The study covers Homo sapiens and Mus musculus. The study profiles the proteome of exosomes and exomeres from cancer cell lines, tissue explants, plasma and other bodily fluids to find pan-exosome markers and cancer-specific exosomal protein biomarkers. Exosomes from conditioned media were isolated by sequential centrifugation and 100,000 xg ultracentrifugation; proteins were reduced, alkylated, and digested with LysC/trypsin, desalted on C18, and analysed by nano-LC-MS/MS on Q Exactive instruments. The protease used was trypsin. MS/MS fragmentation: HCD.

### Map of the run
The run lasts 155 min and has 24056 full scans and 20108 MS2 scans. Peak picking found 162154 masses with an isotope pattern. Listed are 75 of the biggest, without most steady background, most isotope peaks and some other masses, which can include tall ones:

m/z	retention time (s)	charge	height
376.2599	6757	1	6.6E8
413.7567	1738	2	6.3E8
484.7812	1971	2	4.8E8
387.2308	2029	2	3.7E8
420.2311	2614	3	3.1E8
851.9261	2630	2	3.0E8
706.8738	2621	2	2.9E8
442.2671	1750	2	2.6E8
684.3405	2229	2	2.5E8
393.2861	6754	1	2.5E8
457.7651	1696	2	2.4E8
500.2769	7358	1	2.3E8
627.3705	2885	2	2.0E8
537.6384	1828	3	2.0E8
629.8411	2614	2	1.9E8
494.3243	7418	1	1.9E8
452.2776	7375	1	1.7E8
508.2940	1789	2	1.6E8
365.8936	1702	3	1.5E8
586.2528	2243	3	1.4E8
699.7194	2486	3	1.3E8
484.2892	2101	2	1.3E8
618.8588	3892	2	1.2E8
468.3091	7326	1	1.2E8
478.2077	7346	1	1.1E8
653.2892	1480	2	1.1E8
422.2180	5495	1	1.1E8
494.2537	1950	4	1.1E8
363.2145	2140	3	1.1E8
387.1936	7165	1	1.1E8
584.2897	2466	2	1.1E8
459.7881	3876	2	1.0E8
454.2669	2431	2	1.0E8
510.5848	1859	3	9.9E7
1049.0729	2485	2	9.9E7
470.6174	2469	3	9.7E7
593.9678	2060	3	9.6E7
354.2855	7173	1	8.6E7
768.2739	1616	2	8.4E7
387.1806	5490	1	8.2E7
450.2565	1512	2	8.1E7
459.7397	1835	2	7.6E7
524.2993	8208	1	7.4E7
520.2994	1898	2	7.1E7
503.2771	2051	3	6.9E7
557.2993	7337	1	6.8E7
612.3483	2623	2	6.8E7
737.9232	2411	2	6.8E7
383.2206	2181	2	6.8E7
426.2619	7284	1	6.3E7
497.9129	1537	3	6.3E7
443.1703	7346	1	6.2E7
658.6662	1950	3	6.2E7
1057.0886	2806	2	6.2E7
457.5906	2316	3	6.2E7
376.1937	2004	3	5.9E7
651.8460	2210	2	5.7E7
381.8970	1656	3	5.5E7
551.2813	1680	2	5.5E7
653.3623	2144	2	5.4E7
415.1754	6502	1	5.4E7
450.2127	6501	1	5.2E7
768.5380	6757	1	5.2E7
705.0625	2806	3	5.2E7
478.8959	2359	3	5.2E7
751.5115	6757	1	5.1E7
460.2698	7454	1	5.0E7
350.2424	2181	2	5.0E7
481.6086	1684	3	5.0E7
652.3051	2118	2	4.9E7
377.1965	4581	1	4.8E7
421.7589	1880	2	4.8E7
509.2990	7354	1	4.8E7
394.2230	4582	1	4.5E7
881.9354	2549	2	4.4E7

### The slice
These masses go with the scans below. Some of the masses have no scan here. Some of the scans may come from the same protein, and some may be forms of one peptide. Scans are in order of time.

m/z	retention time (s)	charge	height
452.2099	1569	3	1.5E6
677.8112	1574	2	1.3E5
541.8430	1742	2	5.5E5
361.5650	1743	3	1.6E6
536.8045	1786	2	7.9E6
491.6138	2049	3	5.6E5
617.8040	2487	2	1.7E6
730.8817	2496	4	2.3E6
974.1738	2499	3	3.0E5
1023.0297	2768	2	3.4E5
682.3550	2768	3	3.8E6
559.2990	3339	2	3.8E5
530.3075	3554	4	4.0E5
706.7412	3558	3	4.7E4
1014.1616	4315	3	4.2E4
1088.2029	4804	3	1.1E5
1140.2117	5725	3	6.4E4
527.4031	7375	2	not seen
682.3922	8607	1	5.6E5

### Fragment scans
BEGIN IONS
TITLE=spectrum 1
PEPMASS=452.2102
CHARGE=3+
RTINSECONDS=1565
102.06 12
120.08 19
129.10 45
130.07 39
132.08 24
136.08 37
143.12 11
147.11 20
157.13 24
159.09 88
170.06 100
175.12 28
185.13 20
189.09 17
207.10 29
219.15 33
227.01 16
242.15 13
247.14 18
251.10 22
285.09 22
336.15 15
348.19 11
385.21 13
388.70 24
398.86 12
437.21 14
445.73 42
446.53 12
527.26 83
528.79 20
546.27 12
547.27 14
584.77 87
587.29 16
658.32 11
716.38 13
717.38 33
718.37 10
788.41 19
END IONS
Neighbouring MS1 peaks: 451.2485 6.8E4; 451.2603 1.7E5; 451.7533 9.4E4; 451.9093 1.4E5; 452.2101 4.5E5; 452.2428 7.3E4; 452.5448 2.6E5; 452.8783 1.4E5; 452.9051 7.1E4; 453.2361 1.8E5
Best candidate: WDYNTASGRER
Estimated probability: 99%
Peak labels: {"Imm-E": 102.06, "Imm-Y": 136.08, "Imm-W": 159.09, "y1+": 175.12, "y7++": 388.70, "y8-NH3++": 437.21, "y8++": 445.73, "prec-NH3+++": 446.53, "y9++": 527.26, "y10++": 584.77, "y5-NH3+": 587.29, "y6-NH3+": 658.32}

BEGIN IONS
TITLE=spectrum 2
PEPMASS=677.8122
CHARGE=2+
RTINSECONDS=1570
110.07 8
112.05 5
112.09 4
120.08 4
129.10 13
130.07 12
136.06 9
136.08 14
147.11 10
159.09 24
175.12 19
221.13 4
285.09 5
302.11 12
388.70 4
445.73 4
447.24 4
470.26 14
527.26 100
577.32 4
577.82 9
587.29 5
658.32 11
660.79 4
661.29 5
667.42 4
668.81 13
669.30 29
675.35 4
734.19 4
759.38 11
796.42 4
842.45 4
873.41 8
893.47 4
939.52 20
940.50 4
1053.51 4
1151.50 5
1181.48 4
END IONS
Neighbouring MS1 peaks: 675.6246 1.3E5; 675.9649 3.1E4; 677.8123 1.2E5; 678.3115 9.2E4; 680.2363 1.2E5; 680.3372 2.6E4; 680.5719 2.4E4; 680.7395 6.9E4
The same neutral mass as scan 1, in a different charge state and at about the same time. Shared peaks include that scan's y1+, y7++, y8++ and y9++.
Best candidate: WDYNTASGRER
Estimated probability: 99%
Peak labels: {"Imm-R-NH3": 112.09, "Imm-Y": 136.08, "Imm-W": 159.09, "y1+": 175.12, "b2+": 302.11, "y7++": 388.70, "y8++": 445.73, "y9++": 527.26, "y5-NH3+": 587.29, "y6-NH3+": 658.32, "prec-H2O++": 668.81, "prec-NH3++": 669.30, "y6+": 675.35, "y7-NH3+": 759.38, "y8-NH3+": 873.41, "y9+": 1053.51, "y10-NH3+": 1151.50}

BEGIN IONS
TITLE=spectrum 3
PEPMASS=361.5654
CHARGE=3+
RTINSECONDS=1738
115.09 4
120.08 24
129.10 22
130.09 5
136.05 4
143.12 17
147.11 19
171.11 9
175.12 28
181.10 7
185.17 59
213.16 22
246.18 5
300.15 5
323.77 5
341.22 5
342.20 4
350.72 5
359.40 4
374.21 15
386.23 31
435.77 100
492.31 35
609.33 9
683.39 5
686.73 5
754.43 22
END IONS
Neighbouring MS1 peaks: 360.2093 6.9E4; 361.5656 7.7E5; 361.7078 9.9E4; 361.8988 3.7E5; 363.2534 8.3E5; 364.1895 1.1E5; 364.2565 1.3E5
Best candidate: VLVAGLRGAAR
Estimated probability: 99%
Peak labels: {"internal VA-CO": 143.12, "internal VA": 171.11, "y1+": 175.12, "a2+": 185.17, "b2+": 213.16, "internal LVAG": 341.22, "y7-NH3++": 342.20, "y7++": 350.72, "y4+": 374.21, "y8++": 386.23, "y9++": 435.77, "y10++": 492.31, "y7-NH3+": 683.39, "y8-NH3+": 754.43}

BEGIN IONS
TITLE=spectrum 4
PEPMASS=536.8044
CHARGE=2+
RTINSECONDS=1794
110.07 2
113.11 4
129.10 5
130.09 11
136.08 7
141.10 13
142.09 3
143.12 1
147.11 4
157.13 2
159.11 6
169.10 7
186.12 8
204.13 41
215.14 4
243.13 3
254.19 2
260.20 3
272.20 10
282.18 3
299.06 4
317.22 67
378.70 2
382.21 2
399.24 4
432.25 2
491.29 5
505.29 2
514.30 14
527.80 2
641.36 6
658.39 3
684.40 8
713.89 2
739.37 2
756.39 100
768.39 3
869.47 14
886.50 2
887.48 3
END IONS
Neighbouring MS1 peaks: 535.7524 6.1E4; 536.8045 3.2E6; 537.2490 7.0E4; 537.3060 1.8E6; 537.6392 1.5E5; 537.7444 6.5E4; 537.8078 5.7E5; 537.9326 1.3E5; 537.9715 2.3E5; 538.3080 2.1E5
Best candidate: TPLQQSTLGK
Estimated probability: 65%
Peak labels: {"y1-H2O+": 129.10, "y1-NH3+": 130.09, "y1+": 147.11, "y2-H2O+": 186.12, "y2+": 204.13, "internal TL": 215.14, "y3+": 317.22, "prec-H2O++": 527.80, "b7-NH3+": 739.37, "b7+": 756.39, "b8+": 869.47}

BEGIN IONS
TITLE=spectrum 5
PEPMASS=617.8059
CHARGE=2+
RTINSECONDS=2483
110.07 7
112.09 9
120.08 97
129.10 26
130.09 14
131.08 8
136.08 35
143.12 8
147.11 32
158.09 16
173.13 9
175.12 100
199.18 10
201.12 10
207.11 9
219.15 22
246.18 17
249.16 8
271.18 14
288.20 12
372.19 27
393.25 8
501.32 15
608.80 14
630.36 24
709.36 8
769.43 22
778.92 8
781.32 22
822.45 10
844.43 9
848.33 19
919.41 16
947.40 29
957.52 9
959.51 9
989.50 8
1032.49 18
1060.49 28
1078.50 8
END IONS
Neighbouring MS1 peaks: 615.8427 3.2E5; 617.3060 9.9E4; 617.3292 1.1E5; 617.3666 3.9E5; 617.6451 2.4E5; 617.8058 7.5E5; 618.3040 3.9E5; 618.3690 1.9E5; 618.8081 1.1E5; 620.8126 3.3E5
Best candidate: C(pyrocam)ASFRENVLR
Estimated probability: 70%
Peak labels: {"Imm-R-NH3": 112.09, "Imm-F": 120.08, "y1-NH3+": 158.09, "y1+": 175.12, "y2-NH3+": 271.18, "y2+": 288.20, "y4+": 501.32, "prec-H2O++": 608.80, "y5+": 630.36, "y6-NH3+": 769.43, "b7+": 848.33, "a8+": 919.41, "b8+": 947.40, "a9+": 1032.49, "b9+": 1060.49}

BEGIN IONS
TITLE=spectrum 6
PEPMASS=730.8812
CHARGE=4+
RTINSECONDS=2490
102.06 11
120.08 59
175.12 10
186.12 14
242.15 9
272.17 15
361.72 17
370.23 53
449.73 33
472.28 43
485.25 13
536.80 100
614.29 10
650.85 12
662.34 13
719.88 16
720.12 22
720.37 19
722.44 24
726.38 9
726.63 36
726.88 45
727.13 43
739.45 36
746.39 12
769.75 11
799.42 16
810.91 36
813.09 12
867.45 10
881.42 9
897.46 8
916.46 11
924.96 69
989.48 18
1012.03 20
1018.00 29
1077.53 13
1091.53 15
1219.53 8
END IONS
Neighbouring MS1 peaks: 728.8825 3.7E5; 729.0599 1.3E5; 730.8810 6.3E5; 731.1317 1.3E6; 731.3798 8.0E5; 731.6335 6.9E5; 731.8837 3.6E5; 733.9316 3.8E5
Best candidate: NVRDEAGRPVQTPAEIDEGFPLTRPR
Estimated probability: 99%
Peak labels: {"Imm-E": 102.06, "Imm-F": 120.08, "y1+": 175.12, "a2+": 186.12, "y2+": 272.17, "y6-NH3++": 361.72, "y6++": 370.23, "b8++": 449.73, "y8++": 472.28, "b4+": 485.25, "y9++": 536.80, "b5+": 614.29, "y11++": 650.85, "b12++": 662.34, "prec-H2O++++": 726.38, "prec-NH3++++": 726.63, "prec-NH3++++ M+1": 726.88, "prec-NH3++++ M+2": 727.13, "y6+": 739.45, "b14++": 746.39, "y21+++": 769.75, "y14++": 799.42, "b15++": 810.91, "b16++": 867.45, "b8-NH3+": 881.42, "b17++": 924.96, "b18++": 989.48, "y18++": 1012.03, "b19++": 1018.00, "b10-NH3+": 1077.53, "b20++": 1091.53}

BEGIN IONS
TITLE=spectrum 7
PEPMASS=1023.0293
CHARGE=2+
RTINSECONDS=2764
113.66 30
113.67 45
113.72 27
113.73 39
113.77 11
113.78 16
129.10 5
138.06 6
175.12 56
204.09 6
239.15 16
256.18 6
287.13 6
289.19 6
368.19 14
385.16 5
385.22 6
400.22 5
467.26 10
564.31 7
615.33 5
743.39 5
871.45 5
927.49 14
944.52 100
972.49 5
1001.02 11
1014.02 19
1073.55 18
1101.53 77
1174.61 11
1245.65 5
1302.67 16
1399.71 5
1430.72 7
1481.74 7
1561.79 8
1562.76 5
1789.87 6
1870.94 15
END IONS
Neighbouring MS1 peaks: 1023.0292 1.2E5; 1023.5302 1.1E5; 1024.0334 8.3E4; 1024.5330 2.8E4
Best candidate: VREVMQGATEPPSVFLER
Estimated probability: 99%
Peak labels: {"y1+": 175.12, "b2-NH3+": 239.15, "b2+": 256.18, "y2-NH3+": 287.13, "b3-NH3+": 368.19, "b3+": 385.22, "y3-NH3+": 400.22, "b4-NH3+": 467.26, "y4+": 564.31, "b5+": 615.33, "b6+": 743.39, "b8+": 871.45, "y8-NH3+": 927.49, "y8+": 944.52, "b9+": 972.49, "prec-H2O++": 1014.02, "y9+": 1073.55, "b10+": 1101.53, "y10+": 1174.61, "y11+": 1245.65, "y12+": 1302.67, "y13+": 1430.72, "b14+": 1481.74, "y14+": 1561.79, "y16+": 1789.87, "b17+": 1870.94}

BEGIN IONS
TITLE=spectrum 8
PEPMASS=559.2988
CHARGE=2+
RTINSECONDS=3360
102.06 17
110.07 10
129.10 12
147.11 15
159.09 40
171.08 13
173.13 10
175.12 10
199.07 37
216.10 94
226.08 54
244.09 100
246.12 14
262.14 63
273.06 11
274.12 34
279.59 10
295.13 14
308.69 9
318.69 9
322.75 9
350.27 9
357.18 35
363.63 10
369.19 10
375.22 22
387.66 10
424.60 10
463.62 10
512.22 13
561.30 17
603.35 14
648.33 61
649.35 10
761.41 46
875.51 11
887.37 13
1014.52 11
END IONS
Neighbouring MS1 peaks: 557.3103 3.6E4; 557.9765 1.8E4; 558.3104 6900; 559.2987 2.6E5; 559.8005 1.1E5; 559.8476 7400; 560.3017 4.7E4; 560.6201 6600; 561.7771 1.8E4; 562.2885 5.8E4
Best candidate: NEIISWLDK
Estimated probability: 99%
Peak labels: {"Imm-E": 102.06, "y1-H2O+": 129.10, "y1+": 147.11, "Imm-W": 159.09, "a2+": 216.10, "b2-H2O+": 226.08, "b2+": 244.09, "internal SW-CO": 246.12, "y2+": 262.14, "internal SW": 274.12, "b3+": 357.18, "y3+": 375.22, "y4+": 561.30, "y5+": 648.33, "y6+": 761.41}

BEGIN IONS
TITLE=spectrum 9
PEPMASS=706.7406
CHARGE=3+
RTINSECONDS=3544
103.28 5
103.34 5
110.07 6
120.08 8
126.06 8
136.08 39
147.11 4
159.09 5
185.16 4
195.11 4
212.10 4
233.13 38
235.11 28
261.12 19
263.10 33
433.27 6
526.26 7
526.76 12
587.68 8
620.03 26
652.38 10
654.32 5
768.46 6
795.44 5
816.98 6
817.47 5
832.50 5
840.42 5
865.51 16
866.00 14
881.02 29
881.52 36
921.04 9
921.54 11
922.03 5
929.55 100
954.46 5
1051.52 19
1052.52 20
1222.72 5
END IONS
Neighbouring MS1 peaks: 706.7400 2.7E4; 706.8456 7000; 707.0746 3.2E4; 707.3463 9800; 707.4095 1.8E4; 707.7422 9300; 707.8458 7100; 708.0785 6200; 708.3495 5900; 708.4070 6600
Best candidate: YPPPWVRPFLPPLRPGTK
Estimated probability: 90%
Peak labels: {"Imm-F": 120.08, "Imm-Y": 136.08, "y1+": 147.11, "Imm-W": 159.09, "internal PP": 195.11, "a2+": 233.13, "b2+": 261.12, "y8++": 433.27, "y15+++": 587.68, "y16+++": 620.03, "y17+++": 652.38, "y7+": 768.46, "y14++": 832.50, "y15++": 881.02, "y15++ M+1": 881.52, "y16-NH3++": 921.04, "y16-NH3++ M+1": 921.54, "y16++": 929.55, "y11+": 1222.72}

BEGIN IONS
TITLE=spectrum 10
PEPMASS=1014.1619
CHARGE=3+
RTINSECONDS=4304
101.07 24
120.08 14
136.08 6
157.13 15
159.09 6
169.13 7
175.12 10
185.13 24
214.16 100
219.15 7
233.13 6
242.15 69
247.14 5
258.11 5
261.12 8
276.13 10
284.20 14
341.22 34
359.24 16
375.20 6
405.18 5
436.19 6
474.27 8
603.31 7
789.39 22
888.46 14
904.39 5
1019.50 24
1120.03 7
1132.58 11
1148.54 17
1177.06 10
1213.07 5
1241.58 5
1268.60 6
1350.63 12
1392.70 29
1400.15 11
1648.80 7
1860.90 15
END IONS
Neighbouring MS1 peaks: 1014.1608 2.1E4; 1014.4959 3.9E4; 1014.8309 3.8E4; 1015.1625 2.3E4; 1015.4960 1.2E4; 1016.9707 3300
Best candidate: (cam)-AIVFQEGPGSHPDQQPYIMVWEDLAR
Estimated probability: 70%
Peak labels: {"a1+": 101.07, "Imm-F": 120.08, "Imm-Y": 136.08, "internal LA-CO": 157.13, "Imm-W": 159.09, "y1+": 175.12, "internal LA": 185.13, "a2+": 214.16, "internal VF-CO": 219.15, "internal PY-CO": 233.13, "b2+": 242.15, "internal VF": 247.14, "internal QE": 258.11, "internal PY": 261.12, "internal FQ": 276.13, "b3+": 341.22, "y3+": 359.24, "internal VFQ": 375.20, "internal FQE": 405.18, "y4+": 474.27, "y5+": 603.31, "y6+": 789.39, "y7+": 888.46, "y8+": 1019.50, "y19++": 1120.03, "y9+": 1132.58, "y20++": 1148.54, "y21++": 1213.07, "y23++": 1350.63, "y11+": 1392.70, "y15+": 1860.90}

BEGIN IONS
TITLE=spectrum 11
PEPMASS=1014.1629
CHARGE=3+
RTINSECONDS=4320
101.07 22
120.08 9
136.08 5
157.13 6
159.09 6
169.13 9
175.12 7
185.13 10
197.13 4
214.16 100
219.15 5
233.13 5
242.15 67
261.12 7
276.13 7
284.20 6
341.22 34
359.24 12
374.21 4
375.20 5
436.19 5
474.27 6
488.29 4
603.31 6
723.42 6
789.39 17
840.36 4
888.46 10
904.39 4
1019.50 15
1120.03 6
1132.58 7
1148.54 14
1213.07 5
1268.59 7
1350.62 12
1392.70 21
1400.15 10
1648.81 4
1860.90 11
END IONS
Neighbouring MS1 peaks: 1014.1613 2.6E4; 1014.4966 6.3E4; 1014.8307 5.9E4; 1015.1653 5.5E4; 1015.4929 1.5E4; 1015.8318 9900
Best candidate: (cam)-AIVFQEGPGSHPDQQPYIMVWEDLAR
Estimated probability: 70%
Peak labels: {"a1+": 101.07, "Imm-F": 120.08, "Imm-Y": 136.08, "internal LA-CO": 157.13, "Imm-W": 159.09, "y1+": 175.12, "internal LA": 185.13, "a2+": 214.16, "internal PY-CO": 233.13, "b2+": 242.15, "internal PY": 261.12, "internal FQ": 276.13, "b3+": 341.22, "y3+": 359.24, "internal PYI": 374.21, "internal VFQ": 375.20, "y4+": 474.27, "b4+": 488.29, "y5+": 603.31, "y6+": 789.39, "y7+": 888.46, "y8+": 1019.50, "y19++": 1120.03, "y9+": 1132.58, "y20++": 1148.54, "y21++": 1213.07, "y22-NH3++": 1268.59, "y23++": 1350.62, "y11+": 1392.70, "y24++": 1400.15, "y13+": 1648.81, "y15+": 1860.90}

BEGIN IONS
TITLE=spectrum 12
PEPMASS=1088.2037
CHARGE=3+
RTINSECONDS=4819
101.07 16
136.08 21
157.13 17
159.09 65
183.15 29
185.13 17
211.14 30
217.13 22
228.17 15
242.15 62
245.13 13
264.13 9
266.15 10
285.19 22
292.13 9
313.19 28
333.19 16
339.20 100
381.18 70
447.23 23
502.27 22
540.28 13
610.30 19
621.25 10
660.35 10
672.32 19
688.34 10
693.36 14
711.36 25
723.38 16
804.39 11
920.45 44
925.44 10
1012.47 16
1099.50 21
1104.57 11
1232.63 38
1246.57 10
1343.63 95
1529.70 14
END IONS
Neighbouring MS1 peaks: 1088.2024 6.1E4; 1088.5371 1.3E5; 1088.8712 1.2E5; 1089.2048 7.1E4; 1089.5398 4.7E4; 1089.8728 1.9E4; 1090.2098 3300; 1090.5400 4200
Best candidate: AIGAPPADPNSLQPLQYWPFSSSDLYNWK
Estimated probability: 99%
Peak labels: {"Imm-Q": 101.07, "Imm-Y": 136.08, "a2+": 157.13, "Imm-W": 159.09, "internal PL-CO": 183.15, "b2+": 185.13, "internal PL": 211.14, "internal PF-CO": 217.13, "b3+": 242.15, "internal PF": 245.13, "internal QY-CO": 264.13, "internal APP": 266.15, "a4+": 285.19, "internal QY": 292.13, "b4+": 313.19, "y2+": 333.19, "internal LQP": 339.20, "internal PPAD": 381.18, "y3+": 447.23, "internal PLQY": 502.27, "internal PNSLQ": 540.28, "y4+": 610.30, "internal PFSSSD": 621.25, "y11++": 672.32, "internal PLQYW": 688.34, "b8+": 693.36, "y5+": 723.38, "y7+": 925.44, "y8+": 1012.47, "y9+": 1099.50, "b12+": 1104.57, "b13+": 1232.63, "y10+": 1246.57, "y11+": 1343.63, "y12+": 1529.70}

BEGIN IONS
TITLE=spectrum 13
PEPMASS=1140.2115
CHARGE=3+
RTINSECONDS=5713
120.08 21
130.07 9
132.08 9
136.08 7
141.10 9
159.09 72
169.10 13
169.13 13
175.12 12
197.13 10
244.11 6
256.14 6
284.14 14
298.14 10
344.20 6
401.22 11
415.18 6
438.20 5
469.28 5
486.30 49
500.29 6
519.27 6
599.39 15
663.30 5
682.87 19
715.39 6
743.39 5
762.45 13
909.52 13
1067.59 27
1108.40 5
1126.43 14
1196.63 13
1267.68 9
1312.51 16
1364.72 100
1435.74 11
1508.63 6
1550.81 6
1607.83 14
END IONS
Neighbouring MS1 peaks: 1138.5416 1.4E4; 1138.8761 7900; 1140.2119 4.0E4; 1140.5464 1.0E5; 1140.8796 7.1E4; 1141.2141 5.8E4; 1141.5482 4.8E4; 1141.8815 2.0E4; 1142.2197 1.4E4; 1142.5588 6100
Best candidate: PWMTFC(cam)SSEWPVFGVGWPAEGTFYLPTIR
Estimated probability: 99%
Peak labels: {"Imm-F": 120.08, "Imm-Y": 136.08, "internal PA-CO": 141.10, "Imm-W": 159.09, "internal PA": 169.10, "internal PV-CO": 169.13, "y1+": 175.12, "internal PV": 197.13, "internal GW": 244.11, "a2+": 256.14, "b2+": 284.14, "internal PAE": 298.14, "internal PVF": 344.20, "internal PVFG": 401.22, "b3+": 415.18, "y4-NH3+": 469.28, "y4+": 486.30, "internal PVFGV": 500.29, "y5+": 599.39, "b5+": 663.30, "y12++": 682.87, "y6+": 762.45, "y7+": 909.52, "y9+": 1067.59, "b9+": 1126.43, "y10+": 1196.63, "b10+": 1312.51, "y12+": 1364.72, "b12+": 1508.63, "y13+": 1550.81, "y14+": 1607.83}

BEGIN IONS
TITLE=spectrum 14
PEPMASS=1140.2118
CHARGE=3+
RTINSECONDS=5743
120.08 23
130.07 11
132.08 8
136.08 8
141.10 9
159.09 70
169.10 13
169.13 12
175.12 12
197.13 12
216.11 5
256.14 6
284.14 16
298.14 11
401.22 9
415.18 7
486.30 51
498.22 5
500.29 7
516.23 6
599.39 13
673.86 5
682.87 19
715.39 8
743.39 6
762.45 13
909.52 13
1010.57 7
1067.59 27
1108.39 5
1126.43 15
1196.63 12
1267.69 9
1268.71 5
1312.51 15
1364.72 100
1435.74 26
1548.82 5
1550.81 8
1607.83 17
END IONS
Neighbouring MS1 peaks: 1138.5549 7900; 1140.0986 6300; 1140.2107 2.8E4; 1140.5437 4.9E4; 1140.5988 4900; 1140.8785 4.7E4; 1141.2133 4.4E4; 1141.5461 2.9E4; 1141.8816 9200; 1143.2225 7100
The same precursor as scan 13. Recurring here: that scan's y6+, y7+, y9+, y10+, y12+, y12++, y13+ and y14+.
Best candidate: PWMTFC(cam)SSEWPVFGVGWPAEGTFYLPTIR
Estimated probability: 99%
Peak labels: {"Imm-F": 120.08, "Imm-Y": 136.08, "internal PA-CO": 141.10, "Imm-W": 159.09, "internal PA": 169.10, "internal PV-CO": 169.13, "y1+": 175.12, "internal PV": 197.13, "a2+": 256.14, "b2+": 284.14, "internal PAE": 298.14, "internal PVFG": 401.22, "b3+": 415.18, "y4+": 486.30, "b4-H2O+": 498.22, "internal PVFGV": 500.29, "b4+": 516.23, "y5+": 599.39, "y12-H2O++": 673.86, "y12++": 682.87, "y6+": 762.45, "y7+": 909.52, "y8+": 1010.57, "y9+": 1067.59, "b9+": 1126.43, "y10+": 1196.63, "b10+": 1312.51, "y12+": 1364.72, "y13+": 1550.81, "y14+": 1607.83}

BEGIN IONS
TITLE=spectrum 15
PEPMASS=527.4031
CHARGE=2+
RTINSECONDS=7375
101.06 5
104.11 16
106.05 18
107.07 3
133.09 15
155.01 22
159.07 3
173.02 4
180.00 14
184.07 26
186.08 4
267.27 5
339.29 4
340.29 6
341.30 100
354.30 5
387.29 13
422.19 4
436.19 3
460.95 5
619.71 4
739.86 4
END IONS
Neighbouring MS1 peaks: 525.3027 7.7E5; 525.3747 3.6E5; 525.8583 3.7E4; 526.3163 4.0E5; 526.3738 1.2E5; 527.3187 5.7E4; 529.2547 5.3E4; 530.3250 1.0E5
Best candidate: unknown

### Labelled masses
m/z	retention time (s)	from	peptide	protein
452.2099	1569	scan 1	WDYNTASGRER	LOC72520 protein (Q811J2)
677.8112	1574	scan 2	WDYNTASGRER	LOC72520 protein (Q811J2)
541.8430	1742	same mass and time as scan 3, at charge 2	VLVAGLRGAAR	LOC72520 protein (Q811J2)
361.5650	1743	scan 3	VLVAGLRGAAR	LOC72520 protein (Q811J2)
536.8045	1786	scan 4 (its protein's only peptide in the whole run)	TPLQQSTLGK (uncertain)	BPTF, if the peptide is right (rests on one peptide)
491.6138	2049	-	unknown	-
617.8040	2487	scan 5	C(pyrocam)ASFRENVLR (uncertain)	TF of Bos taurus, a contaminant, if the peptide is right
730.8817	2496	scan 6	NVRDEAGRPVQTPAEIDEGFPLTRPR	LOC72520 protein (Q811J2)
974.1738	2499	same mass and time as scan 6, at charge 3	NVRDEAGRPVQTPAEIDEGFPLTRPR	LOC72520 protein (Q811J2)
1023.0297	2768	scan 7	VREVMQGATEPPSVFLER	LOC72520 protein (Q811J2)
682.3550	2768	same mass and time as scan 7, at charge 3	VREVMQGATEPPSVFLER	LOC72520 protein (Q811J2)
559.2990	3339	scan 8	NEIISWLDK	Hspa8
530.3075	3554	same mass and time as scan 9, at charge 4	YPPPWVRPFLPPLRPGTK	LOC72520 protein (Q811J2)
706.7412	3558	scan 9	YPPPWVRPFLPPLRPGTK	LOC72520 protein (Q811J2)
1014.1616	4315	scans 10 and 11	(cam)-AIVFQEGPGSHPDQQPYIMVWEDLAR (uncertain)	LOC72520 protein (Q811J2), if the peptide is right
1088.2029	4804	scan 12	AIGAPPADPNSLQPLQYWPFSSSDLYNWK	LOC72520 protein (Q811J2)
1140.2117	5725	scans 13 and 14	PWMTFC(cam)SSEWPVFGVGWPAEGTFYLPTIR	LOC72520 protein (Q811J2)
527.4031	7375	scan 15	unknown	-
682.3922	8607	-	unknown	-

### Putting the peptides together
- Scans 1, 2, 3, 6, 7, 9, 12, 13 and 14: 7 peptides of LOC72520 protein (LOC72520, Q811J2, Mus musculus). These scans cover residues 83-111, 141-158, 259-287, 341-377, 384-394 and 402-419 of its 496 residues. Scans 10 and 11 may belong here too.